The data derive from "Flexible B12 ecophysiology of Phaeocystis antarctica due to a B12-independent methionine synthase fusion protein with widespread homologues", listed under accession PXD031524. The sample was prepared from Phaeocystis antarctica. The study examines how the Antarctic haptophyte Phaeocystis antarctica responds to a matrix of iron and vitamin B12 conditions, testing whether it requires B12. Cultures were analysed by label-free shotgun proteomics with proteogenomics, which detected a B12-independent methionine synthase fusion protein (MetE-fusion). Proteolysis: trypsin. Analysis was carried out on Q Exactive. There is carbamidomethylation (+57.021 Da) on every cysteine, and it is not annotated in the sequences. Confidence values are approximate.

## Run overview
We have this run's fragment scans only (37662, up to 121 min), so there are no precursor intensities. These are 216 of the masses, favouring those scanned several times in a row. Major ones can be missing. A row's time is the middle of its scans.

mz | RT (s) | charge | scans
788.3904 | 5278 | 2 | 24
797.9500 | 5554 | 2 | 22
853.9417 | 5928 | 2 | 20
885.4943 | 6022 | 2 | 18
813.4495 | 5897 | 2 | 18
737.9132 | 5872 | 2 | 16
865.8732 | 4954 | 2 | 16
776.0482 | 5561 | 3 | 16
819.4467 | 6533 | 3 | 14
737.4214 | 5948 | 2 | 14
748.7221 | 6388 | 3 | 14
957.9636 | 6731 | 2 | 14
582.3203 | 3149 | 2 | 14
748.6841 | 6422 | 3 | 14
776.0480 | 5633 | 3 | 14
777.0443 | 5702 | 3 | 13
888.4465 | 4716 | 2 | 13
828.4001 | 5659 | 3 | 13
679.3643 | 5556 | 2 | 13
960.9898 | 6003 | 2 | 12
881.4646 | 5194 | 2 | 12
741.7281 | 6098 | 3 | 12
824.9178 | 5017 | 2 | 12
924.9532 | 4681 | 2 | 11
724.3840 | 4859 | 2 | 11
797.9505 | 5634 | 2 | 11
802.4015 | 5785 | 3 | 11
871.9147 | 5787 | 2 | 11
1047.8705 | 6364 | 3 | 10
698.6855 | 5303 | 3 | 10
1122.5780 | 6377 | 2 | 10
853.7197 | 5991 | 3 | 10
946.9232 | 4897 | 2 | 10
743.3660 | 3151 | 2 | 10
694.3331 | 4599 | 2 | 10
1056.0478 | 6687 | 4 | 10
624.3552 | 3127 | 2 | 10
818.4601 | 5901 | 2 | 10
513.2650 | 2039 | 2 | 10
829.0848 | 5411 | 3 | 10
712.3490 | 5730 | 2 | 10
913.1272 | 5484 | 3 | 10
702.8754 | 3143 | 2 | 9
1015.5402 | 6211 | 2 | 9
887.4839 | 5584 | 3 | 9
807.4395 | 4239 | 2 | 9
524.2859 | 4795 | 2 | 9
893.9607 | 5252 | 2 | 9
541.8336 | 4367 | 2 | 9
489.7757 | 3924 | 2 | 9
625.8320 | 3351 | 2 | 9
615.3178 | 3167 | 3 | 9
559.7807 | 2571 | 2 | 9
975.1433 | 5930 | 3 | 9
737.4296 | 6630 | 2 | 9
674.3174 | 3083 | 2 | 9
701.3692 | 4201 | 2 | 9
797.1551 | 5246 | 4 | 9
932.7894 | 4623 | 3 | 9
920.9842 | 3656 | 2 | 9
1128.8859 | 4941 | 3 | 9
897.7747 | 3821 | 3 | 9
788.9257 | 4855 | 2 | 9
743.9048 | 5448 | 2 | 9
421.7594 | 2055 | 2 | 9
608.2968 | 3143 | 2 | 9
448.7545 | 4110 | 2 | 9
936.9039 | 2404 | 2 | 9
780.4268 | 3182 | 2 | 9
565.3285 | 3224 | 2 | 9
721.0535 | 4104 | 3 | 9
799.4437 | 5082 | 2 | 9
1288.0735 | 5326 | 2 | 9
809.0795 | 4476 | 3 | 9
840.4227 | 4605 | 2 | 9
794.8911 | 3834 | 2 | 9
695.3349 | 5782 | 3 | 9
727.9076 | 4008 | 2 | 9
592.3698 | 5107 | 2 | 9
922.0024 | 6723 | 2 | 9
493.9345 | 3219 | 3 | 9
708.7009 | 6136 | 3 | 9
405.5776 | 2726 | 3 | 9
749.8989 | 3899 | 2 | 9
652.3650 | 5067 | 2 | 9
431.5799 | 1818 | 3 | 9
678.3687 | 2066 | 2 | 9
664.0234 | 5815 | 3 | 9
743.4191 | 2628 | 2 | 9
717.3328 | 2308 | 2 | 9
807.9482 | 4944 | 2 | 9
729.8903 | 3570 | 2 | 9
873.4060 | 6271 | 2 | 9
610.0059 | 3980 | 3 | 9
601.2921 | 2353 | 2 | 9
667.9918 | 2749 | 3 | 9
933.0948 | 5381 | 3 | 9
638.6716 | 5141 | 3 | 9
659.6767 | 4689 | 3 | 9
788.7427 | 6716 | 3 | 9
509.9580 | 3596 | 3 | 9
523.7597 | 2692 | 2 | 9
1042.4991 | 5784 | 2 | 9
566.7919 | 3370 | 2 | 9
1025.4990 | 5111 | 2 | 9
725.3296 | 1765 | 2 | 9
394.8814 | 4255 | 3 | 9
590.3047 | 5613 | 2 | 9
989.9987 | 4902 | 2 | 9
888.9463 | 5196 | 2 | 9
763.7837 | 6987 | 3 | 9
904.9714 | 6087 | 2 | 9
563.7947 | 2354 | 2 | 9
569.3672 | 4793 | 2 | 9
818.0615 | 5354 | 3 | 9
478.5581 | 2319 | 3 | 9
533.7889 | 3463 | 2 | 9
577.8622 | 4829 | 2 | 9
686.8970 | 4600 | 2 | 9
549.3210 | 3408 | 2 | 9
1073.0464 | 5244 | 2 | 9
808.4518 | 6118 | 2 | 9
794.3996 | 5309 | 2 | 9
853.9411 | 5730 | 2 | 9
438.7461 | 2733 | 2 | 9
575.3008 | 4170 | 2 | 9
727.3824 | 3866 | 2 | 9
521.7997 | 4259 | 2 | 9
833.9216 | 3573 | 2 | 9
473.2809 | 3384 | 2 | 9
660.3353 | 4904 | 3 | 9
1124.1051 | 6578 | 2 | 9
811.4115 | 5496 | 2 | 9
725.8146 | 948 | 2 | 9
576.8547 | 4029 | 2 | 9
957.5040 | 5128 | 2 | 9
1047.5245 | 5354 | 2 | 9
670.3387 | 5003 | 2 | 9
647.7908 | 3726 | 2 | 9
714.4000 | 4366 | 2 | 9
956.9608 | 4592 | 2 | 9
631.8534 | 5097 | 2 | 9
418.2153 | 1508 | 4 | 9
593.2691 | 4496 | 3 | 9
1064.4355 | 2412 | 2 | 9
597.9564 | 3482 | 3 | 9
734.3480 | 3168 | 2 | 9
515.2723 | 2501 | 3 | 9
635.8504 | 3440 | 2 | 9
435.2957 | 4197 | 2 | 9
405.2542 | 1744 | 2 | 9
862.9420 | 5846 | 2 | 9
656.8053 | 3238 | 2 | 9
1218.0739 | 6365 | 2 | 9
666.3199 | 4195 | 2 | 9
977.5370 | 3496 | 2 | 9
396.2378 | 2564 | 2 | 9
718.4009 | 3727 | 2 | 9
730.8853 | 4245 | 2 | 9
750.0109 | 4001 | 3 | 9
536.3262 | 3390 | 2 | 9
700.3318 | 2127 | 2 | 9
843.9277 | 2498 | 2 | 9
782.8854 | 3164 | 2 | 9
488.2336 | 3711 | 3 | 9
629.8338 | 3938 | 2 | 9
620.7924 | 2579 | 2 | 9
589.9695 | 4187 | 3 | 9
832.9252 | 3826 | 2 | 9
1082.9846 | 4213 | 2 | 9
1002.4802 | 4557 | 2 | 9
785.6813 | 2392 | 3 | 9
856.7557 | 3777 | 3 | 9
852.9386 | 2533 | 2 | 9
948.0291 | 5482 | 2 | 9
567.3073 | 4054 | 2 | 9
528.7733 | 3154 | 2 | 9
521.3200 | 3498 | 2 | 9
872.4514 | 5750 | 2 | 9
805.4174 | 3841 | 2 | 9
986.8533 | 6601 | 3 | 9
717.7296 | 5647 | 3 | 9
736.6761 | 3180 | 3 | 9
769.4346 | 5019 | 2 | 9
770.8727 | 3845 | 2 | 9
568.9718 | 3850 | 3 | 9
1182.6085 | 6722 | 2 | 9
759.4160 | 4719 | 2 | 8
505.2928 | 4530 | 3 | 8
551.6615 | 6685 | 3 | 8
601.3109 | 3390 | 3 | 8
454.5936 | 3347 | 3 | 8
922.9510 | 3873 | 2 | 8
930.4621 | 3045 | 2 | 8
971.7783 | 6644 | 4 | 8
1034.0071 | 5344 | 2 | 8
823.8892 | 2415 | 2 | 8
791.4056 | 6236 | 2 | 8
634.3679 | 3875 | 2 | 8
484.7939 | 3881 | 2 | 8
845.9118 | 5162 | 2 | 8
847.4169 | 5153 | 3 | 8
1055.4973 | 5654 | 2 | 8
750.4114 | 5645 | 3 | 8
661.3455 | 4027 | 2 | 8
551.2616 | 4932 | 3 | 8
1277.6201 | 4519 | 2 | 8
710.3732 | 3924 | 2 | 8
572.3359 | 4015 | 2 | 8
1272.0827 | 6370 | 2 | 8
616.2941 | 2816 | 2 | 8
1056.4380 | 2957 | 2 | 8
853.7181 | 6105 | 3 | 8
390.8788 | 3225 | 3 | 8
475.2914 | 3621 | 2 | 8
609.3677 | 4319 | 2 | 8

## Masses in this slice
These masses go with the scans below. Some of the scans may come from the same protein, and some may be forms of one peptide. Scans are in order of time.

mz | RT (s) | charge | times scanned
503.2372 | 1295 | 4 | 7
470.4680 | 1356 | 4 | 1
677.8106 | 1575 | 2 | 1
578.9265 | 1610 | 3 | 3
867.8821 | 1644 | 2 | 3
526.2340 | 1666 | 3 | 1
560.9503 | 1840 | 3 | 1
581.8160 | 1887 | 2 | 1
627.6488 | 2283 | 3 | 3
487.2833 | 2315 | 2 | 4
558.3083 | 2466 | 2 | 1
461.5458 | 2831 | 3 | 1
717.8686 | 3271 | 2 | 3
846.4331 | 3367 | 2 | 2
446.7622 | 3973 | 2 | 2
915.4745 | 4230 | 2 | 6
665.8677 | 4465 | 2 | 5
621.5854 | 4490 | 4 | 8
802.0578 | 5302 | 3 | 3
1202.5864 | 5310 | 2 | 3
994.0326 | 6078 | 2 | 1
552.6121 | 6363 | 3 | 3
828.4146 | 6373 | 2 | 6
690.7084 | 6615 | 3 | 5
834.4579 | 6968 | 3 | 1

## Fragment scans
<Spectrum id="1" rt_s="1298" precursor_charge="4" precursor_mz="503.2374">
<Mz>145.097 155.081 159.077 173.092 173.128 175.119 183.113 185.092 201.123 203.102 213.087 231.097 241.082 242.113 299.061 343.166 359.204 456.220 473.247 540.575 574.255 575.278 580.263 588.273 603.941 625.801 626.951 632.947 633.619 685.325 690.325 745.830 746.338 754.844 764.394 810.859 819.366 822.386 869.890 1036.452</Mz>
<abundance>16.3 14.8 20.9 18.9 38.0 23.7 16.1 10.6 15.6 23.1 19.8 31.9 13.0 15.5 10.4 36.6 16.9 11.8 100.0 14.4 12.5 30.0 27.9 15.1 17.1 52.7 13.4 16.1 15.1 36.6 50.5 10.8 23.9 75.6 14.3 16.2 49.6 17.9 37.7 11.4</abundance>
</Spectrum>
Peak identities:
| m/z | ion |
|---|---|
| 175.119 | y1 +R |
| 359.204 | y3 +PS |
| 473.247 | y4 +N |
| 588.273 | y5 +D |
| 685.325 | y6 +P |
| 343.166 | y6++ |
| 822.386 | y7 +H |
| 575.278 | y10++ +GNR |
| 625.801 | y11++ +T |
| 690.325 | y12++ +E |
| 754.844 | y13++ +E |
| 819.366 | y14++ +E |
| 869.890 | y15++ +T |
| 580.263 | y15+++ |
| 603.941 | y16+++ +A |
| 632.947 | y17+++ +S |
| 201.123 | b2 +LS |
| 456.220 | y4-NH3 |
| 746.338 | y13-NH3++ |
| 810.859 | y14-NH3++ |
| 183.113 | b2-H2O |
| 173.128 | a2 |
| 145.097 | internal AT-CO |
| 155.081 | internal AT-H2O |
| 159.077 | internal SA |
| 173.092 | internal AT |
| 185.092 | internal PS |
| 203.102 | internal TE-CO |
| 213.087 | internal PD |
| 231.097 | internal TE |
Sequences that fit: {"LSATEEETGNRHPDNPSR": 0.99}
From: DUF2828 domain-containing protein (PANT1444_LOCUS16734, A0A7S0F598)

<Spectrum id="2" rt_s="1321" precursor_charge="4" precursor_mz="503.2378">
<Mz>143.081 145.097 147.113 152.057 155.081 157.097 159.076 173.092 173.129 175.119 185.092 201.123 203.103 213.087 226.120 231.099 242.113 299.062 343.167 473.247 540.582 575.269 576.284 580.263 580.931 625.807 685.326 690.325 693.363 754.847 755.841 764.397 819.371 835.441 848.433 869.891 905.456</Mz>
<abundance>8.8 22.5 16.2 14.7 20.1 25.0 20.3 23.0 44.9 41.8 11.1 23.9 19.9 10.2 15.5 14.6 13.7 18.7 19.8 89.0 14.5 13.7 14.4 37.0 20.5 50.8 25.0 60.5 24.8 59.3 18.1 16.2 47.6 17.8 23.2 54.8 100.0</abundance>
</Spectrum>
The same precursor as scan 1 and at about the same time. The peaks in common include scan 1's y6, y6++, y11++, y12++, y13++, y14++, y15++ and y15+++.
Peak identities:
| m/z | ion |
|---|---|
| 175.119 | y1 +R |
| 473.247 | y4 +NPS |
| 685.326 | y6 +PD |
| 343.167 | y6++ |
| 625.807 | y11++ |
| 690.325 | y12++ +E |
| 754.847 | y13++ +E |
| 819.371 | y14++ +E |
| 869.891 | y15++ +T |
| 580.263 | y15+++ |
| 201.123 | b2 +LS |
| 173.129 | a2 |
| 145.097 | internal AT-CO |
| 155.081 | internal AT-H2O |
| 157.097 | internal PS-CO |
| 159.076 | internal SA |
| 173.092 | internal AT |
| 185.092 | internal PS |
| 203.103 | internal TE-CO |
| 213.087 | internal PD |
| 231.099 | internal TE |
Sequences that fit: {"LSATEEETGNRHPDNPSR": 0.99}
From: DUF2828 domain-containing protein (PANT1444_LOCUS16734, A0A7S0F598)

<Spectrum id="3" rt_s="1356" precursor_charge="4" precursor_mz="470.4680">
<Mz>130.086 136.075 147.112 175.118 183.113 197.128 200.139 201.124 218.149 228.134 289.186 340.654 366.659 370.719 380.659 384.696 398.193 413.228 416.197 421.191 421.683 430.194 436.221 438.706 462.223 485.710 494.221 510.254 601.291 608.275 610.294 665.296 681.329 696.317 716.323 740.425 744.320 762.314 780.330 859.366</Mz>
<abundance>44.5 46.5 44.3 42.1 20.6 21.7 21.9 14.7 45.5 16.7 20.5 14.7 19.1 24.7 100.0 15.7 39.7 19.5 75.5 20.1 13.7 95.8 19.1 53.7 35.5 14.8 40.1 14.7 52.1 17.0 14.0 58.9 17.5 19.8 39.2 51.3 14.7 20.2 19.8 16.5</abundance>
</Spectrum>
Peak identities:
| m/z | ion |
|---|---|
| 147.112 | y1 +K |
| 218.149 | y2 +A |
| 289.186 | y3 +A |
| 436.221 | y4 +M[Oxidation] |
| 608.275 | y6 +GD |
| 665.296 | y7 +G |
| 200.139 | b2 +KA |
| 380.659 | b6++ |
| 430.194 | b7++ +V |
| 494.221 | b8++ +Q |
| 130.086 | y1-NH3 |
| 201.124 | y2-NH3 |
| 601.291 | y7-CH4SO |
| 762.314 | y8-NH3 |
| 183.113 | b2-NH3 |
| 421.191 | b7-H2O++ |
| 421.683 | b7-NH3++ |
| 485.710 | b8-NH3++ |
| 228.134 | internal VQ |
Sequences that fit: {"KAHMM[Dioxidation]EVQINGGDM[Oxidation]AAK": 0.55, "KAHM[Dioxidation]MEVQINGGDM[Oxidation]AAK": 0.30}
Positional isomers that this scan does not fully resolve.
From: Ribosomal protein L3 (PANT1444_LOCUS20510, A0A7S0NGC1)

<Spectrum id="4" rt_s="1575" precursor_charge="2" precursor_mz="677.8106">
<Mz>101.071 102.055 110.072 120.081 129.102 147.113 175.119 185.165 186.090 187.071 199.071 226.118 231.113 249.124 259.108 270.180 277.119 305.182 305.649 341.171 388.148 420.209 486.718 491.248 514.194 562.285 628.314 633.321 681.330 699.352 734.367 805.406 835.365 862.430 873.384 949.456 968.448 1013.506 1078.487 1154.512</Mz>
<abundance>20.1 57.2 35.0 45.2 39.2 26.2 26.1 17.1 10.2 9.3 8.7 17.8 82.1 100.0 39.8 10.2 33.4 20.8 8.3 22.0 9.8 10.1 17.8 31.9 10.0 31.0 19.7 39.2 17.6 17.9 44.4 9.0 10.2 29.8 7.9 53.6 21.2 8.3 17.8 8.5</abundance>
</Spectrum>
Peak identities:
| m/z | ion |
|---|---|
| 147.113 | y1 +K |
| 305.182 | y3 +SA |
| 420.209 | y4 +D |
| 491.248 | y5 +A |
| 562.285 | y6 +A |
| 633.321 | y7 +A |
| 734.367 | y8 +T |
| 805.406 | y9 +A |
| 862.430 | y10 +G |
| 949.456 | y11 +S |
| 277.119 | b2 +EF |
| 129.102 | y1-H2O |
| 259.108 | b2-H2O |
| 388.148 | b3-H2O |
| 102.055 | a1 |
| 249.124 | a2 |
| 187.071 | internal AD |
| 120.081 | imm(F) |
Sequences that fit: {"EFESGATAAADSAK": 0.99}
From: Uncharacterized protein (PANT1444_LOCUS5243, A0A7S0HBQ2)

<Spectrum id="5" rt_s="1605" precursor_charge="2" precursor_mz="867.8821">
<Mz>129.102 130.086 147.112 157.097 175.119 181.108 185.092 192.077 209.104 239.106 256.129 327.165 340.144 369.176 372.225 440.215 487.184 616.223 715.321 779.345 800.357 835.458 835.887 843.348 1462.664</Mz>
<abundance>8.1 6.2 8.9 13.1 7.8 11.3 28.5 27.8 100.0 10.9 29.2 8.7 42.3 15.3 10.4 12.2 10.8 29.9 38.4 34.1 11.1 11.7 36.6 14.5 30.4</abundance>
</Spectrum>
Peak identities:
| m/z | ion |
|---|---|
| 147.112 | y1 +K |
| 779.345 | y8 |
| 209.104 | b2 +AH |
| 340.144 | b3 +M |
| 487.184 | b4 +M[Oxidation] |
| 616.223 | b5 +E |
| 843.348 | b7 +VQ |
| 129.102 | y1-H2O |
| 130.086 | y1-NH3 |
| 372.225 | y4-CH4SO |
| 1462.664 | y14-CH4SO |
| 181.108 | a2 |
| 835.887 | precursor-CH4SO++ |
Sequences that fit: {"AHMM[Oxidation]EVQINGGDM[Oxidation]AAK": 0.90}
From: Ribosomal protein L3 (PANT1444_LOCUS20510, A0A7S0NGC1)

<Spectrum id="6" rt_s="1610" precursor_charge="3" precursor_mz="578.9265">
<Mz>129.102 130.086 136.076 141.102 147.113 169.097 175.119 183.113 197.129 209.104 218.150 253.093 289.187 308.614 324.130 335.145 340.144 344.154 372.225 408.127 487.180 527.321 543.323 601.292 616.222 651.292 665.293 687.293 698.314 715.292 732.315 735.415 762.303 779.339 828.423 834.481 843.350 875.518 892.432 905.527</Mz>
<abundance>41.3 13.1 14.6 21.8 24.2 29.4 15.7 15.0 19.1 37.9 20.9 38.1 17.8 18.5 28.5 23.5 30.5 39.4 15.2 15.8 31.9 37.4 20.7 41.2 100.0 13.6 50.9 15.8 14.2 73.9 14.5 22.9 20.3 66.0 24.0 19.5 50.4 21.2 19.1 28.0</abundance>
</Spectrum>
Same neutral mass as scan 5, at another charge and at about the same time. Shared peaks include scan 5's b2, b3, b4, b5, b7, y1 and y8.
Peak identities:
| m/z | ion |
|---|---|
| 147.113 | y1 +K |
| 218.150 | y2 +A |
| 289.187 | y3 +A |
| 665.293 | y7 |
| 779.339 | y8 +N |
| 698.314 | y13++ |
| 209.104 | b2 +AH |
| 340.144 | b3 +M |
| 487.180 | b4 +M[Oxidation] |
| 616.222 | b5 +E |
| 308.614 | b5++ |
| 715.292 | b6 +V |
| 843.350 | b7 +Q |
| 129.102 | y1-H2O |
| 130.086 | y1-NH3 |
| 372.225 | y4-CH4SO |
| 601.292 | y7-CH4SO |
| 762.303 | y8-NH3 |
| 828.423 | y9-CH4SO |
| 651.292 | b6-CH4SO |
| 892.432 | b8-CH4SO |
| 687.293 | a6 |
| 408.127 | internal MM[Oxidation]E |
Sequences that fit: {"AHMM[Oxidation]EVQINGGDM[Oxidation]AAK": 0.95}
From: Ribosomal protein L3 (PANT1444_LOCUS20510, A0A7S0NGC1)

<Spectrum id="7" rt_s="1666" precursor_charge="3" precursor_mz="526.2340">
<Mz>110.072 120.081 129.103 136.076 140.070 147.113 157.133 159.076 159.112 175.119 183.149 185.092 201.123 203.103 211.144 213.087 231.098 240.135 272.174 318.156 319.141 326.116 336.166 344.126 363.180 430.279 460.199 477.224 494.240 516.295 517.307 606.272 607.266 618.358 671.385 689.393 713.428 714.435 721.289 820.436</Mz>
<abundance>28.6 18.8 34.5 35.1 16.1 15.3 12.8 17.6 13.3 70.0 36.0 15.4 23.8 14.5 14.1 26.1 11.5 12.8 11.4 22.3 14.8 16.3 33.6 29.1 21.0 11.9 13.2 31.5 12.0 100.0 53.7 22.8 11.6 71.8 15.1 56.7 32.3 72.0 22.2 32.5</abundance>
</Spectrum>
Peak identities:
| m/z | ion |
|---|---|
| 175.119 | y1 +R |
| 363.180 | y3 +GM |
| 477.224 | y4 +N |
| 606.272 | y5 +E |
| 721.289 | y6 +D |
| 494.240 | b4 |
| 460.199 | y4-NH3 |
| 201.123 | a2 |
| 110.072 | imm(H) |
| 120.081 | imm(F) |
Sequences that fit: {"LDHQFSGADENGMR": 0.90}
From: Thioredoxin domain-containing protein (PANT1444_LOCUS17356, A0A7S0NBC5)

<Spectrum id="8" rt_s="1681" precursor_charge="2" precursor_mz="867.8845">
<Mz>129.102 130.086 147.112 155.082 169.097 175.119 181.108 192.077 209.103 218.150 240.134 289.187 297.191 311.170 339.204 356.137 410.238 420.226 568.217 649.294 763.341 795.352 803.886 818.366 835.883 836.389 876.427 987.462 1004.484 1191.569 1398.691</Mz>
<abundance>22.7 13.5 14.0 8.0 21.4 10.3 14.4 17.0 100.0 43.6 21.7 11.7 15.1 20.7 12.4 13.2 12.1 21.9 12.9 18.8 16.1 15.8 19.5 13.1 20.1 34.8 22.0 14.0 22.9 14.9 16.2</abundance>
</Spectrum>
The same neutral mass as scan 6, at another charge. A modification may sit on another residue here, which would move the fragments between the two sites. The peaks in common include scan 6's b2, y1, y2 and y3.
Peak identities:
| m/z | ion |
|---|---|
| 147.112 | y1 +K |
| 218.150 | y2 +A |
| 289.187 | y3 +A |
| 420.226 | y4 +M |
| 649.294 | y7 +GGD |
| 763.341 | y8 +N |
| 876.427 | y9 +I |
| 1004.484 | y10 +Q |
| 209.103 | b2 +AH |
| 356.137 | b3 +M[Oxidation] |
| 129.102 | y1-H2O |
| 130.086 | y1-NH3 |
| 987.462 | y10-NH3 |
| 568.217 | b5-CH4SO |
| 181.108 | a2 |
| 835.883 | precursor-CH4SO++ |
| 836.389 | precursor-CH4SO++ M+1 |
Sequences that fit: {"AHM[Oxidation]M[Oxidation]EVQINGGDMAAK": 0.99}
From: Ribosomal protein L3 (PANT1444_LOCUS20510, A0A7S0NGC1)

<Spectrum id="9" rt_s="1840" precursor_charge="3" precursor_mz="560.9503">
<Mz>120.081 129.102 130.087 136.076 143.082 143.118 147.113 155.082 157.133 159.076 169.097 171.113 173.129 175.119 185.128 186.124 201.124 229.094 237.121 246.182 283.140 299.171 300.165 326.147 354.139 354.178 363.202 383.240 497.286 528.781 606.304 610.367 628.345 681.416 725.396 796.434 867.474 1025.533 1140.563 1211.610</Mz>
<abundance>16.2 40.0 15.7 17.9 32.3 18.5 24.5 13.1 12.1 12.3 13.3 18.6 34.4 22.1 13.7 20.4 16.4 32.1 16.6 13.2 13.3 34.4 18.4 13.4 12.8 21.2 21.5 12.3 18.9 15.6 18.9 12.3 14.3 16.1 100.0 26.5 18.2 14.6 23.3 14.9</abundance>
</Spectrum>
Peak identities:
| m/z | ion |
|---|---|
| 147.113 | y1 +K |
| 299.171 | y5++ |
| 143.082 | b2 +AA |
| 725.396 | b8 |
| 363.202 | b8++ |
| 129.102 | y1-H2O |
| 130.087 | y1-NH3 |
| 201.124 | y2-NH3 |
Sequences that fit: {"AAQAGVRADN[Deamidated]EHELAK": 0.20, "AAQ[Deamidated]AGVRADNEHELAK": 0.05}
From: Uncharacterized protein (PANT1444_LOCUS540, A0A7S0HB99), if the peptide is right

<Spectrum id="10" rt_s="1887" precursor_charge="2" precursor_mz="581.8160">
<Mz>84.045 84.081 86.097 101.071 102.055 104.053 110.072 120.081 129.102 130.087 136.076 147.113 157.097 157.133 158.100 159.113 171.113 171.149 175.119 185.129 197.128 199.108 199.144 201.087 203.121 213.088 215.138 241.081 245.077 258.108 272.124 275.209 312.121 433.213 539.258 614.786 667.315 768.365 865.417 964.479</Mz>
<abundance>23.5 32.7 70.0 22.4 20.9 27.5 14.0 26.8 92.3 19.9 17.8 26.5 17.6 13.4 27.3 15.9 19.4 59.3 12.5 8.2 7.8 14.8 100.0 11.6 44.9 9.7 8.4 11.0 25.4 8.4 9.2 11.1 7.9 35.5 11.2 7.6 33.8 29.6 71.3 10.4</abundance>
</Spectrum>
Peak identities:
| m/z | ion |
|---|---|
| 175.119 | y1 +R |
| 539.258 | y5 |
| 667.315 | y7 +GA |
| 768.365 | y8 +T |
| 865.417 | y9 +P |
| 433.213 | y9++ |
| 964.479 | y10 +V |
| 199.144 | b2 +VV |
| 171.149 | a2 |
| 136.076 | imm(Y) |
Sequences that fit: {"VVVPTGAGYSGR": 0.99}
From: ABC-2 type transporter transmembrane domain-containing protein (PANT1444_LOCUS17502, A0A7S0HWQ3)

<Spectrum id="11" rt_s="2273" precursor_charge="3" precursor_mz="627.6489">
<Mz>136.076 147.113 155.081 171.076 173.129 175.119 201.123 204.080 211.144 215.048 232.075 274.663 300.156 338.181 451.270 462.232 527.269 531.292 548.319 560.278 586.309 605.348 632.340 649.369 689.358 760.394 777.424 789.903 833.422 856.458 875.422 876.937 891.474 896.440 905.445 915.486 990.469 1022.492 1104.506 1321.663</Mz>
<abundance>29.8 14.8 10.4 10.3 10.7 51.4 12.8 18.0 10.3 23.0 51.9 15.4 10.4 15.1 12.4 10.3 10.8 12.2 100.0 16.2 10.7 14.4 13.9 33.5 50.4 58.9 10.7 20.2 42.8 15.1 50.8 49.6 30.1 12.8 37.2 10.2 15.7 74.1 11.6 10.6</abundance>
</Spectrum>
Peak identities:
| m/z | ion |
|---|---|
| 175.119 | y1 +R |
| 338.181 | y2 +Y |
| 451.270 | y3 +L |
| 548.319 | y4 +P |
| 274.663 | y4++ |
| 649.369 | y5 +T |
| 777.424 | y6 +Q |
| 891.474 | y8 +GG |
| 1321.663 | y12 |
| 789.903 | y14++ +TR |
| 833.422 | y15++ +S |
| 876.937 | y16++ +S |
| 905.445 | y17++ +G |
| 560.278 | b6 |
| 990.469 | b10 |
| 1104.506 | b12 +GG |
| 531.292 | y4-NH3 |
| 632.340 | y5-NH3 |
| 760.394 | y6-NH3 |
| 896.440 | y17-H2O++ |
| 155.081 | internal PG |
| 211.144 | internal PL |
| 136.076 | imm(Y) |
Sequences that fit: {"AGSSTRPGFEGGQTPLYR": 0.99}
From: Large ribosomal subunit protein uL15/eL18 domain-containing protein (PANT1444_LOCUS17886, A0A7S0HXP0)

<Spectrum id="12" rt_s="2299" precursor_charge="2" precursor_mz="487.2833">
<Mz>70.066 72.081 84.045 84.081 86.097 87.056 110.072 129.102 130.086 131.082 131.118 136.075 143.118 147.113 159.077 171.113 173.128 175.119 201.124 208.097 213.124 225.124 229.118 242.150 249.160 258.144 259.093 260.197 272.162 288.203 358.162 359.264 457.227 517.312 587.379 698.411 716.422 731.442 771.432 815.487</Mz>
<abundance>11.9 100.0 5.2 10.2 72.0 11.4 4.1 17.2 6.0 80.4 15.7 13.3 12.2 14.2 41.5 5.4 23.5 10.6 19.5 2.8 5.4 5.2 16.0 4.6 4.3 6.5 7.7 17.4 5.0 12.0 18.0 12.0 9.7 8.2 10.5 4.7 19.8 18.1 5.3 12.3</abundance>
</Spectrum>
Peak identities:
| m/z | ion |
|---|---|
| 147.113 | y1 +K |
| 260.197 | y2 +L |
| 359.264 | y3 +V |
| 587.379 | y5 +EV |
| 716.422 | y6 +E |
| 815.487 | y7 +V |
| 159.077 | b2 +SA |
| 258.144 | b3 +V |
| 129.102 | y1-H2O |
| 130.086 | y1-NH3 |
| 698.411 | y6-H2O |
| 131.082 | a2 |
| 143.118 | internal AV-CO |
| 171.113 | internal AV |
| 201.124 | internal VE-CO |
| 229.118 | internal VE |
| 259.093 | internal EE |
| 358.162 | internal VEE |
| 457.227 | internal VEEV |
| 72.081 | imm(V) |
| 84.045 | imm(E-H2O) |
| 84.081 | imm(K-NH3) |
| 86.097 | imm(L/I) |
Sequences that fit: {"SAVEEVVLK": 0.99}
From: Ribosomal protein L3 (PANT1444_LOCUS20510, A0A7S0NGC1)

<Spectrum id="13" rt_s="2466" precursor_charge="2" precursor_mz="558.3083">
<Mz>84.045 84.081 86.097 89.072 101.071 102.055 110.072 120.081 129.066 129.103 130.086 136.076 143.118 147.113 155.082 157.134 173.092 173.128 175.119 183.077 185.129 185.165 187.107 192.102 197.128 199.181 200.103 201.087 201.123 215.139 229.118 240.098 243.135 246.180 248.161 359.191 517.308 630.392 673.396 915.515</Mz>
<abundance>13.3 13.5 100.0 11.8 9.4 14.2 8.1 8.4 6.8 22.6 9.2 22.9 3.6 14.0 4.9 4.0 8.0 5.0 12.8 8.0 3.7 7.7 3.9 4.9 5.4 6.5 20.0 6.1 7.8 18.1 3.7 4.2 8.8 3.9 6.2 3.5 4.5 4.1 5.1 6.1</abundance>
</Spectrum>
Peak identities:
| m/z | ion |
|---|---|
| 175.119 | y1 +R |
| 517.308 | y4 +TQL |
| 630.392 | y5 +I |
| 229.118 | b2 +LD |
| 201.123 | a2 |
| 84.045 | imm(E-H2O) |
| 86.097 | imm(L/I) |
| 101.071 | imm(Q) |
| 102.055 | imm(E) |
Sequences that fit: {"LDEQITQLR": 0.85}
From: Uncharacterized protein (PANT1444_LOCUS540, A0A7S0HB99)

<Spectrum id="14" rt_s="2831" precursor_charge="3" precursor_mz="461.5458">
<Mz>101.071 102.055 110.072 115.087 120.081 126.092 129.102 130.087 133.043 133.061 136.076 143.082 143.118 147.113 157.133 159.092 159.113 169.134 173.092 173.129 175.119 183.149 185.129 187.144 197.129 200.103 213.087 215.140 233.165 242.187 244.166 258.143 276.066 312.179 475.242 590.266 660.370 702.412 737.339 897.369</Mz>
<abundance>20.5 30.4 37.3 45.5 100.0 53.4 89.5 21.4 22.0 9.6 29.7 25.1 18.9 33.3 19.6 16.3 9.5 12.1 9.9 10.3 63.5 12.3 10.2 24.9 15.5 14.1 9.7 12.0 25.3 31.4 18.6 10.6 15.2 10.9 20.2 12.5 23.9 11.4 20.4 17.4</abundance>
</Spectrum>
Peak identities:
| m/z | ion |
|---|---|
| 175.119 | y1 +R |
| 312.179 | y2 +H |
| 475.242 | y3 +Y |
| 590.266 | y4 +D |
| 737.339 | y5 +F |
| 897.369 | y6 +C |
| 143.082 | b2 +AA |
| 115.087 | a2 |
| 102.055 | imm(E) |
| 110.072 | imm(H) |
| 120.081 | imm(F) |
| 133.043 | imm(C(cam)) |
| 136.076 | imm(Y) |
Sequences that fit: {"AAETLCFDYHR": 0.99}
From: NAD-dependent epimerase/dehydratase domain-containing protein (PANT1444_LOCUS9660, A0A7S0EJQ0)

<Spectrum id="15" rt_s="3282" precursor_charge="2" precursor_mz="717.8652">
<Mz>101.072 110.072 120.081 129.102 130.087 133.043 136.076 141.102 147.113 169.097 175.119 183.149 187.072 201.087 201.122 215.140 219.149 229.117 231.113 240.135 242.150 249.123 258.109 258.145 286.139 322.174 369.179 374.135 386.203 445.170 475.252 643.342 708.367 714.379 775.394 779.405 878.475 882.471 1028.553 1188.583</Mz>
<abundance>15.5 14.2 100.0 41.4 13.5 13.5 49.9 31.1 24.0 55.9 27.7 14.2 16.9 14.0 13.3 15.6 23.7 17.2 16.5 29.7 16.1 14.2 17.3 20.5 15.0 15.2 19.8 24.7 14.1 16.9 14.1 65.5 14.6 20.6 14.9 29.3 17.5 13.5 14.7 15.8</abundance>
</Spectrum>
Peak identities:
| m/z | ion |
|---|---|
| 147.113 | y1 +K |
| 708.367 | y7 |
| 779.405 | y8 +A |
| 878.475 | y9 +V |
| 187.072 | b2 +AD |
| 286.139 | b3 +V |
| 129.102 | y1-H2O |
| 130.087 | y1-NH3 |
| 258.145 | a3 |
| 242.150 | internal AAV |
| 136.076 | imm(Y) |
Sequences that fit: {"ADVEAAVAAANAAYK": 0.99}
From: Aldehyde dehydrogenase domain-containing protein (PANT1444_LOCUS3514, A0A6T7PQX6)

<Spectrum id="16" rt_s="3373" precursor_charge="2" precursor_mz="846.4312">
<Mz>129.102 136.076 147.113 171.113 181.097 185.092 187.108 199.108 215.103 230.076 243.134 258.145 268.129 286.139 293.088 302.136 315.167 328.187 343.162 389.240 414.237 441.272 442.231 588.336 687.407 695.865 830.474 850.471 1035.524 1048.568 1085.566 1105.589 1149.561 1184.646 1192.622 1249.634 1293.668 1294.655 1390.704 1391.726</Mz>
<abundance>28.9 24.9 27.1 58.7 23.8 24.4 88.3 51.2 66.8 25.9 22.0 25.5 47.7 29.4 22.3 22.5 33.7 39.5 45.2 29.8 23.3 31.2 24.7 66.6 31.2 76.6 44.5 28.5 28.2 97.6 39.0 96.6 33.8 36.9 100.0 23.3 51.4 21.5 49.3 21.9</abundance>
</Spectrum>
Peak identities:
| m/z | ion |
|---|---|
| 147.113 | y1 +K |
| 389.240 | y3 +LE |
| 588.336 | y5 +AQ |
| 687.407 | y6 +V |
| 850.471 | y7 +Y |
| 1048.568 | y9 +PT |
| 1105.589 | y10 +G |
| 1192.622 | y11 +S |
| 1293.668 | y12 +T |
| 695.865 | y13++ +P |
| 215.103 | b2 +DV |
| 302.136 | b3 +S |
| 129.102 | y1-H2O |
| 258.145 | y2-H2O |
| 187.108 | a2 |
| 171.113 | internal VA |
| 181.097 | internal PT-H2O |
| 185.092 | internal SP |
| 199.108 | internal PT |
| 243.134 | internal LE |
| 268.129 | internal SPT-H2O |
| 286.139 | internal SPT |
| 136.076 | imm(Y) |
Sequences that fit: {"DVSPTSGPTYVAQLEK": 0.99}
From: phosphoglycerate mutase (2,3-diphosphoglycerate-independent) (PANT1444_LOCUS4968, A0A6T7PED3)
Likely interfering peptide: GDGLVVNGM[Oxidation]PVSLSATR (2+), giving b3 230.076, b4 343.162, b5 442.231, y8 830.474

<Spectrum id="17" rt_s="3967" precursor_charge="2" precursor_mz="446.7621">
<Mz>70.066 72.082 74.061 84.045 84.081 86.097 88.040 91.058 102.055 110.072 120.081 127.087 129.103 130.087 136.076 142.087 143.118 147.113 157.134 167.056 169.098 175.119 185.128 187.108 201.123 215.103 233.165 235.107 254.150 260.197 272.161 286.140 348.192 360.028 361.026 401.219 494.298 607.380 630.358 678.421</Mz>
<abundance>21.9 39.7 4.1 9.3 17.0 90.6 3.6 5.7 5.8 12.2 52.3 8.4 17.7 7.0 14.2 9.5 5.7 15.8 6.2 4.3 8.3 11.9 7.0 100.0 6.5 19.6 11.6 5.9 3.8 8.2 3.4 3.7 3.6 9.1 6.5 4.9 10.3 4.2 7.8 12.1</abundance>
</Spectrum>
Peak identities:
| m/z | ion |
|---|---|
| 147.113 | y1 +K |
| 260.197 | y2 +L |
| 494.298 | y4 +SF |
| 607.380 | y5 +I |
| 678.421 | y6 +A |
| 215.103 | b2 +DV |
| 286.140 | b3 +A |
| 129.103 | y1-H2O |
| 130.087 | y1-NH3 |
| 88.040 | a1 |
| 187.108 | a2 |
| 157.134 | internal AI-CO |
| 185.128 | internal AI |
| 201.123 | internal IS |
| 235.107 | internal SF |
| 254.150 | internal AIS-H2O |
| 272.161 | internal AIS |
| 348.192 | internal ISF |
| 72.082 | imm(V) |
| 84.081 | imm(K-NH3) |
| 86.097 | imm(L/I) |
| 120.081 | imm(F) |
Sequences that fit: {"DVAISFLK": 0.99}
From: GS catalytic domain-containing protein (PANT1444_LOCUS1735, A0A7S0DYV9)

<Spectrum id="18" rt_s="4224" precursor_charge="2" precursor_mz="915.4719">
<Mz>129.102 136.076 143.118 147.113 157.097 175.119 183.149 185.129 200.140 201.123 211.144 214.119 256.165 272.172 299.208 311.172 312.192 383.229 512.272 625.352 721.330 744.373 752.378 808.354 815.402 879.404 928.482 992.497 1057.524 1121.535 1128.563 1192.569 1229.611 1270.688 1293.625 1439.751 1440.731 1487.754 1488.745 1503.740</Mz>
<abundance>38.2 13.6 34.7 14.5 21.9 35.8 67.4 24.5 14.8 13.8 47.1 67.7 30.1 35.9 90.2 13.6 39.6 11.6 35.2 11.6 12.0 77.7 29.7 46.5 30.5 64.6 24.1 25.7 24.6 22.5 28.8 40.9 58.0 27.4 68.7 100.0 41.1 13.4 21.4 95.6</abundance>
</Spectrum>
Peak identities:
| m/z | ion |
|---|---|
| 175.119 | y1 +R |
| 721.330 | y6 |
| 808.354 | y7 +S |
| 879.404 | y8 +A |
| 992.497 | y9 +L |
| 1121.535 | y10 +E |
| 1192.569 | y11 +A |
| 1293.625 | y12 +T |
| 1503.740 | y14 +PI |
| 752.378 | y14++ |
| 157.097 | b2 +VG |
| 214.119 | b3 +G |
| 815.402 | y8-CH4SO |
| 928.482 | y9-CH4SO |
| 1057.524 | y10-CH4SO |
| 1128.563 | y11-CH4SO |
| 1229.611 | y12-CH4SO |
| 1439.751 | y14-CH4SO |
| 129.102 | a2 |
| 312.192 | internal PIT |
| 383.229 | internal PITA |
| 512.272 | internal PITAE |
| 625.352 | internal PITAEL |
Sequences that fit: {"VGGIPITAELASAM[Oxidation]EAQR": 0.90}
From: Lactate/malate dehydrogenase C-terminal domain-containing protein (PANT1444_LOCUS18925, A0A7S0NDM3)

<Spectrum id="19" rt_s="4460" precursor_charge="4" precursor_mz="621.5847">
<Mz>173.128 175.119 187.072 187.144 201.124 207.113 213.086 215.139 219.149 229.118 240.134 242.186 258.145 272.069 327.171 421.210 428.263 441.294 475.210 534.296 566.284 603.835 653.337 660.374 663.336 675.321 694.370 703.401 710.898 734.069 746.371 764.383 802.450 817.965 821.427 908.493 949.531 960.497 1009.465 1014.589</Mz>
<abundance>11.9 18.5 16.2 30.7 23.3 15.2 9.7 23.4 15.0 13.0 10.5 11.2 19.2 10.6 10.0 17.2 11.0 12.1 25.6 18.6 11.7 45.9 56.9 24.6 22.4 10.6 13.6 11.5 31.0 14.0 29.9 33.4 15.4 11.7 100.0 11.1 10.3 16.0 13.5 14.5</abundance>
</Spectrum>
Peak identities:
| m/z | ion |
|---|---|
| 653.337 | y6 |
| 327.171 | y6++ |
| 821.427 | y8 +PA |
| 949.531 | y9 +K |
| 603.835 | y12++ +GSL |
| 660.374 | y13++ +L |
| 710.898 | y14++ +T |
| 817.965 | y16++ +TI |
| 734.069 | y21+++ |
| 187.072 | b2 +DA |
| 258.145 | y2-NH3 |
| 173.128 | internal SL-CO |
| 187.144 | internal TI-CO |
| 201.124 | internal SL |
| 215.139 | internal TI |
| 242.186 | internal LK |
| 421.210 | internal PPPE |
| 534.296 | internal PPPEL |
| 566.284 | internal PPELE |
| 663.336 | internal PPPELE |
Sequences that fit: {"DAPPPELETITLGSLKPAPGSHQK": 0.90}
From: Large ribosomal subunit protein uL15/eL18 domain-containing protein (PANT1444_LOCUS17886, A0A7S0HXP0)

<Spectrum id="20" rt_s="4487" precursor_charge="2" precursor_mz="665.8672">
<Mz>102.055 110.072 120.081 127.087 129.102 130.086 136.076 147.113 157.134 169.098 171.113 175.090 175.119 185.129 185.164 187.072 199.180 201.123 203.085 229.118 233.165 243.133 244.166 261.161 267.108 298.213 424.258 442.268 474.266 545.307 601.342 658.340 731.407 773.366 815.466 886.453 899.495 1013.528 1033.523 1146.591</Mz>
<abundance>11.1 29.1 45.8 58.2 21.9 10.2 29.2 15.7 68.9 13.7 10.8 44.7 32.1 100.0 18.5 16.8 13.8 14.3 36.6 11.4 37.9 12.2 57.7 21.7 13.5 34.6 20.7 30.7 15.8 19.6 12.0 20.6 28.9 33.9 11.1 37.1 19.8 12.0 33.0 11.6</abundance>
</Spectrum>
Peak identities:
| m/z | ion |
|---|---|
| 175.119 | y1 +R |
| 601.342 | y7 |
| 815.466 | y9 +TL |
| 187.072 | b2 +EG |
| 102.055 | a1 |
Sequences that fit: {"EGVVETLAAAAAAR with an M+2 precursor": 0.40, "KALEAQKAAGTDK": 0.10}
More than one peptide fits the precursor and some of the fragments.
From: DUF2828 domain-containing protein (PANT1444_LOCUS16734, A0A7S0F598), if the peptide is right

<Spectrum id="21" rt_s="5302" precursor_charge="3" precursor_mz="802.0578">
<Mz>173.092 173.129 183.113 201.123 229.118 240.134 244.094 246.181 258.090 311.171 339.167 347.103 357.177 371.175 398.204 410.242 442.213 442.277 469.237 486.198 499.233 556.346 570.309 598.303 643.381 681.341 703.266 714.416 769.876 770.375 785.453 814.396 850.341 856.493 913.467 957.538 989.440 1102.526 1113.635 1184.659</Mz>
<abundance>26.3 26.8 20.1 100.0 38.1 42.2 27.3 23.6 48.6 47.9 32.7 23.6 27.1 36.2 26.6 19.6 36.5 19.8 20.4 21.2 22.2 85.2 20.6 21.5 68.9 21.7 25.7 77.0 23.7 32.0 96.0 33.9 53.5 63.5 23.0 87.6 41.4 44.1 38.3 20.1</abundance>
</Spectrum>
Peak identities:
| m/z | ion |
|---|---|
| 246.181 | y2 +VK |
| 556.346 | y6 |
| 643.381 | y7 +S |
| 714.416 | y8 +A |
| 785.453 | y9 +A |
| 856.493 | y10 +A |
| 957.538 | y11 +T |
| 1113.635 | y13 +GV |
| 1184.659 | y14 +A |
| 229.118 | b2 +DL |
| 357.177 | b3 +Q |
| 703.266 | b6 +DCA |
| 850.341 | b7 +F |
| 339.167 | b3-H2O |
| 201.123 | a2 |
| 173.092 | internal TA |
| 240.134 | internal PAA |
| 244.094 | internal QD |
| 258.090 | internal PC |
| 311.171 | internal PAAA |
| 347.103 | internal DCA |
| 371.175 | internal PCL |
| 410.242 | internal PAAAV |
| 442.213 | internal PCLA |
| 499.233 | internal PCLAG |
| 598.303 | internal PCLAGV |
Sequences that fit: {"DLQDCAFPCLAGVTAAASPAAAVK": 0.99}
From: Lactate/malate dehydrogenase C-terminal domain-containing protein (PANT1444_LOCUS18925, A0A7S0NDM3)

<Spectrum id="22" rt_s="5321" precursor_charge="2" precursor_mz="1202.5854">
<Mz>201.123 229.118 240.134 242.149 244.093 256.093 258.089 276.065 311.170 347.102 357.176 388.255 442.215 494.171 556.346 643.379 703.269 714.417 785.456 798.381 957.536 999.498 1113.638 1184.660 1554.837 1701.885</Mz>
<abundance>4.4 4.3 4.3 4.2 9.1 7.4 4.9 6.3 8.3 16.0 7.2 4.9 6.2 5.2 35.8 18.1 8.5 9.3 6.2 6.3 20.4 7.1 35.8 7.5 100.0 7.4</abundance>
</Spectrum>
Same neutral mass as scan 21, in a different charge state and at about the same time. Recurring here: that scan's b6, y6, y7, y8, y9, y11, y13 and y14.
Peak identities:
| m/z | ion |
|---|---|
| 388.255 | y4 |
| 556.346 | y6 +PA |
| 643.379 | y7 +S |
| 714.417 | y8 +A |
| 785.456 | y9 +A |
| 957.536 | y11 +TA |
| 1113.638 | y13 +GV |
| 1184.660 | y14 +A |
| 1554.837 | y17 +PCL |
| 1701.885 | y18 +F |
| 229.118 | b2 +DL |
| 357.176 | b3 +Q |
| 703.269 | b6 +DCA |
| 201.123 | a2 |
| 240.134 | internal PAA |
| 242.149 | internal LQ |
| 244.093 | internal QD |
| 258.089 | internal PC |
| 276.065 | internal DC |
| 311.170 | internal PAAA |
| 347.102 | internal DCA |
| 442.215 | internal PCLA |
| 494.171 | internal DCAF |
Sequences that fit: {"DLQDCAFPCLAGVTAAASPAAAVK": 0.99}
From: Lactate/malate dehydrogenase C-terminal domain-containing protein (PANT1444_LOCUS18925, A0A7S0NDM3)

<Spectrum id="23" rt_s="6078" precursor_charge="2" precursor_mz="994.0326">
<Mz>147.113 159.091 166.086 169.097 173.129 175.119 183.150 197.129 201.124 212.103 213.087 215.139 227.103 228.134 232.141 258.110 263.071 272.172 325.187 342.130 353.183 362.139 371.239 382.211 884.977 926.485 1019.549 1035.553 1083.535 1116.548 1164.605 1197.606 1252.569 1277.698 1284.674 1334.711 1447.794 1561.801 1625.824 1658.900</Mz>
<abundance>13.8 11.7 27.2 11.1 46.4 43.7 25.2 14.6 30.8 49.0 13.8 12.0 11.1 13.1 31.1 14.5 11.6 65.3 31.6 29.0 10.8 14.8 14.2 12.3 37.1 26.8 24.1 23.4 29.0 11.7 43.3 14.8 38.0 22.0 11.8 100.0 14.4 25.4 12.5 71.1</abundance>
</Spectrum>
Peak identities:
| m/z | ion |
|---|---|
| 175.119 | y1 +R |
| 272.172 | y2 +P |
| 371.239 | y3 +V |
| 1035.553 | y8 |
| 1164.605 | y9 +E |
| 1277.698 | y10 +L |
| 1334.711 | y11 +G |
| 1447.794 | y12 +I |
| 1658.900 | y14 +PN |
| 201.124 | b2 +TV |
| 884.977 | y15-H2O++ |
| 173.129 | a2 |
| 197.129 | internal VP |
| 212.103 | internal PN |
| 228.134 | internal VQ |
| 258.110 | internal EQ |
| 325.187 | internal VQP |
| 382.211 | internal PNIG |
Sequences that fit: {"TVQPNIGLEQEFFLVPR": 0.90}
From: GS catalytic domain-containing protein (PANT1444_LOCUS1735, A0A7S0DYV9)

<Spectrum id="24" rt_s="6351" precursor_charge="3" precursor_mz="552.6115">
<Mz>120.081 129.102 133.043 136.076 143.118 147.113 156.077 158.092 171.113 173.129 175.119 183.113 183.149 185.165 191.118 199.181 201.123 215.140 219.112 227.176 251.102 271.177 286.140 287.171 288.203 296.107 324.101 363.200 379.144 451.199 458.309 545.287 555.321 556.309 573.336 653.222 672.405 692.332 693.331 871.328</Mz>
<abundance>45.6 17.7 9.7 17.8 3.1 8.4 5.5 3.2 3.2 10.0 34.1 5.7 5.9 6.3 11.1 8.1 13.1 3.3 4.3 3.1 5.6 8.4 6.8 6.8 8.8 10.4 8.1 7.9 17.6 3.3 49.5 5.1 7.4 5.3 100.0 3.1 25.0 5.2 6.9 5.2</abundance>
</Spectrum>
Peak identities:
| m/z | ion |
|---|---|
| 175.119 | y1 +R |
| 288.203 | y2 +I |
| 458.309 | y4 +GL |
| 573.336 | y5 +D |
| 287.171 | y5++ |
| 672.405 | y6 +V |
| 219.112 | b2 +AF |
| 379.144 | b3 +C |
| 871.328 | b7 |
| 158.092 | y1-NH3 |
| 271.177 | y2-NH3 |
| 555.321 | y5-H2O |
| 556.309 | y5-NH3 |
| 191.118 | a2 |
| 143.118 | internal GL-CO |
| 171.113 | internal GL |
| 199.181 | internal LI-CO |
| 227.176 | internal LI |
| 286.140 | internal DGL |
| 296.107 | internal CY-CO |
| 324.101 | internal CY |
| 120.081 | imm(F) |
| 133.043 | imm(C(cam)) |
| 136.076 | imm(Y) |
Sequences that fit: {"AFCYVDDLVDGLIR": 0.99}
From: NAD-dependent epimerase/dehydratase domain-containing protein (PANT1444_LOCUS9660, A0A7S0EJQ0)

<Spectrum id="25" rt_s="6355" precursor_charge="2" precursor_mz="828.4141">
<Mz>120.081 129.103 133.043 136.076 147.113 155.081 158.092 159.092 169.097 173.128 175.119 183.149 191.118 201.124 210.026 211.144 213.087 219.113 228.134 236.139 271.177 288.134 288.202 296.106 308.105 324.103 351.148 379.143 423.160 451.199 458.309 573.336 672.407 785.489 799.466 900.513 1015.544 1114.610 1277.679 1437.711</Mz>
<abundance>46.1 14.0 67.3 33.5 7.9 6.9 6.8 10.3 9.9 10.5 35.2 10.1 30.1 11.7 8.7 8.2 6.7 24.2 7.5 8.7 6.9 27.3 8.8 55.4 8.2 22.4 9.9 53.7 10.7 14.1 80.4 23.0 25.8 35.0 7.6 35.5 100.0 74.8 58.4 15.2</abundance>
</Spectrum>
Same neutral mass as scan 24, at another charge and at about the same time. The peaks in common include scan 24's b2, b3, y1, y2, y4, y5 and y6.
Peak identities:
| m/z | ion |
|---|---|
| 175.119 | y1 +R |
| 288.202 | y2 +I |
| 458.309 | y4 +GL |
| 573.336 | y5 +D |
| 672.407 | y6 +V |
| 785.489 | y7 +L |
| 900.513 | y8 +D |
| 1015.544 | y9 +D |
| 1114.610 | y10 +V |
| 1277.679 | y11 +Y |
| 1437.711 | y12 +C |
| 219.113 | b2 +AF |
| 379.143 | b3 +C |
| 158.092 | y1-NH3 |
| 271.177 | y2-NH3 |
| 191.118 | a2 |
| 351.148 | a3 |
| 296.106 | internal CY-CO |
| 308.105 | internal FC |
| 324.103 | internal CY |
| 120.081 | imm(F) |
| 133.043 | imm(C(cam)) |
| 136.076 | imm(Y) |
Sequences that fit: {"AFCYVDDLVDGLIR": 0.99}
From: NAD-dependent epimerase/dehydratase domain-containing protein (PANT1444_LOCUS9660, A0A7S0EJQ0)

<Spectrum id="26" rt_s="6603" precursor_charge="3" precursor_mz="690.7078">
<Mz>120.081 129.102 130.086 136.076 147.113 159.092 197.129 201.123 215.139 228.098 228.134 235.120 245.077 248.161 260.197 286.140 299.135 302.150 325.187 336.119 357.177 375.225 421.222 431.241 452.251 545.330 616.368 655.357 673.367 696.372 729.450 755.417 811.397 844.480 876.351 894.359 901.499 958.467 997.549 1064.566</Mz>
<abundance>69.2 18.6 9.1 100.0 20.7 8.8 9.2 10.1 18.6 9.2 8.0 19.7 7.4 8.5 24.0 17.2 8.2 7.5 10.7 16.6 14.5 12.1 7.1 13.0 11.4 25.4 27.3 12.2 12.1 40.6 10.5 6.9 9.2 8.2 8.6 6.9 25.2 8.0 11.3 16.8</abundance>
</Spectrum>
Peak identities: -
Sequences that fit: no confident match
Seems to contain ions of: GGIPHPVPLELFDPFGFTK (3+), giving y1 147.113, b3 228.134, y2 248.161, b4 325.187, y4 452.251, y6 696.372, b8 755.417, y7 811.397, y8 958.467, b10 997.549

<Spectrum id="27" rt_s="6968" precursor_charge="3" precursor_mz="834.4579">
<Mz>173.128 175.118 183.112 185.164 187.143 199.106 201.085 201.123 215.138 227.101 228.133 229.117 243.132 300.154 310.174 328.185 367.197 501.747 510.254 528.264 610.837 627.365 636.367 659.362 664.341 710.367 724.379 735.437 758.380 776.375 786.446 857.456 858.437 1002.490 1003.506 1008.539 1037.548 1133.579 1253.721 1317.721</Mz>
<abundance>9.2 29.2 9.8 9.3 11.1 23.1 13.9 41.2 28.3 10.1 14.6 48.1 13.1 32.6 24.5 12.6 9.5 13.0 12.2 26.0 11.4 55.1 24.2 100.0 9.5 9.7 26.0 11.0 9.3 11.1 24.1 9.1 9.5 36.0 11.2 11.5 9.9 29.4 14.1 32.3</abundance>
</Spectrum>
Peak identities:
| m/z | ion |
|---|---|
| 310.174 | y2 +YK |
| 367.197 | y3 +G |
| 636.367 | y6 +GLV |
| 735.437 | y7 +V |
| 610.837 | y11++ |
| 1317.721 | y12 +P |
| 659.362 | y12++ |
| 229.117 | b2 +EV |
| 328.185 | b3 +V |
| 528.264 | b5 +EA |
| 1253.721 | y12-CH4SO |
| 627.365 | y12-CH4SO++ |
| 510.254 | b5-H2O |
| 710.367 | b7-H2O |
| 201.123 | a2 |
| 187.143 | internal TI-CO |
| 199.106 | internal TP |
| 201.085 | internal EA |
| 215.138 | internal TI |
| 243.132 | internal LE |
| 300.154 | internal VEA |
Sequences that fit: {"EVVEAVTILETPPM[Oxidation]QIVGLVGYK": 0.90}
From: Ribosomal protein L3 (PANT1444_LOCUS20510, A0A7S0NGC1)

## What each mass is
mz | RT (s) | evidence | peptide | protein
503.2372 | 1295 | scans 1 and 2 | LSATEEETGNRHPDNPSR | DUF2828 domain-containing protein (A0A7S0F598)
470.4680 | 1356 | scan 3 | KAHMM[Dioxidation]EVQINGGDM[Oxidation]AAK (site uncertain) | Ribosomal protein L3 (A0A7S0NGC1)
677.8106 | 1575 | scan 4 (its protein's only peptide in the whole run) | EFESGATAAADSAK | Uncharacterized protein (A0A7S0HBQ2) (rests on one peptide)
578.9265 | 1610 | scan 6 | AHMM[Oxidation]EVQINGGDM[Oxidation]AAK | Ribosomal protein L3 (A0A7S0NGC1)
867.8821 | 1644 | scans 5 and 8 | AHM[Oxidation]M[Oxidation]EVQINGGDMAAK | Ribosomal protein L3 (A0A7S0NGC1)
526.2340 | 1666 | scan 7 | LDHQFSGADENGMR | Thioredoxin domain-containing protein (A0A7S0NBC5)
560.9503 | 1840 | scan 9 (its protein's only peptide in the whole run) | AAQAGVRADN[Deamidated]EHELAK (only a guess) | Uncharacterized protein (A0A7S0HB99), if the peptide is right (rests on one peptide)
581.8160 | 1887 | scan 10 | VVVPTGAGYSGR | ABC-2 type transporter transmembrane domain-containing protein (A0A7S0HWQ3)
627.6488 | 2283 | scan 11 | AGSSTRPGFEGGQTPLYR | Large ribosomal subunit protein uL15/eL18 domain-containing protein (A0A7S0HXP0)
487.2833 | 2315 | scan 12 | SAVEEVVLK | Ribosomal protein L3 (A0A7S0NGC1)
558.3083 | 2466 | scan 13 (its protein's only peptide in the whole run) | LDEQITQLR | Uncharacterized protein (A0A7S0HB99) (rests on one peptide)
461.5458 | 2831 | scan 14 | AAETLCFDYHR | NAD-dependent epimerase/dehydratase domain-containing protein (A0A7S0EJQ0)
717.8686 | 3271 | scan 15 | ADVEAAVAAANAAYK | Aldehyde dehydrogenase domain-containing protein (A0A6T7PQX6)
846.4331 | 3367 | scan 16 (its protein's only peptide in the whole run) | DVSPTSGPTYVAQLEK | phosphoglycerate mutase (2,3-diphosphoglycerate-independent) (A0A6T7PED3) (rests on one peptide)
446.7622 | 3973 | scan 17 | DVAISFLK | GS catalytic domain-containing protein (A0A7S0DYV9)
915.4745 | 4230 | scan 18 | VGGIPITAELASAM[Oxidation]EAQR | Lactate/malate dehydrogenase C-terminal domain-containing protein (A0A7S0NDM3)
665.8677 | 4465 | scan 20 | EGVVETLAAAAAAR with an M+2 precursor (only a guess) | DUF2828 domain-containing protein (A0A7S0F598), if the peptide is right
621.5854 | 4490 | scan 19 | DAPPPELETITLGSLKPAPGSHQK | Large ribosomal subunit protein uL15/eL18 domain-containing protein (A0A7S0HXP0)
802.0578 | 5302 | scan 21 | DLQDCAFPCLAGVTAAASPAAAVK | Lactate/malate dehydrogenase C-terminal domain-containing protein (A0A7S0NDM3)
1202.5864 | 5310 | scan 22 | DLQDCAFPCLAGVTAAASPAAAVK | Lactate/malate dehydrogenase C-terminal domain-containing protein (A0A7S0NDM3)
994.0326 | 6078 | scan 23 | TVQPNIGLEQEFFLVPR | GS catalytic domain-containing protein (A0A7S0DYV9)
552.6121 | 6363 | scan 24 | AFCYVDDLVDGLIR | NAD-dependent epimerase/dehydratase domain-containing protein (A0A7S0EJQ0)
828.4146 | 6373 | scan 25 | AFCYVDDLVDGLIR | NAD-dependent epimerase/dehydratase domain-containing protein (A0A7S0EJQ0)
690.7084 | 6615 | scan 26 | unlabelled | -
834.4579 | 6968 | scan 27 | EVVEAVTILETPPM[Oxidation]QIVGLVGYK | Ribosomal protein L3 (A0A7S0NGC1)

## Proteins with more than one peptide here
- Scans 3, 5, 6, 8, 12 and 27: 4 peptides of Ribosomal protein L3 (PANT1444_LOCUS20510, A0A7S0NGC1). These scans cover residues 71-93, 175-191 and 349-357 of its 389 residues.
- Scans 11 and 19: 2 peptides of Large ribosomal subunit protein uL15/eL18 domain-containing protein (PANT1444_LOCUS17886, A0A7S0HXP0). These scans cover residues 62-85 and 112-129 of its 235 residues.
- Scans 14, 24 and 25: 2 peptides of NAD-dependent epimerase/dehydratase domain-containing protein (PANT1444_LOCUS9660, A0A7S0EJQ0). These scans cover residues 171-181 and 232-245 of its 359 residues.
- Scans 17 and 23: 2 peptides of GS catalytic domain-containing protein (PANT1444_LOCUS1735, A0A7S0DYV9). These scans cover residues 218-234 and 525-532 of its 714 residues.
- Scans 18, 21 and 22: 2 peptides of Lactate/malate dehydrogenase C-terminal domain-containing protein (PANT1444_LOCUS18925, A0A7S0NDM3). These scans cover residues 132-155 and 322-339 of its 344 residues.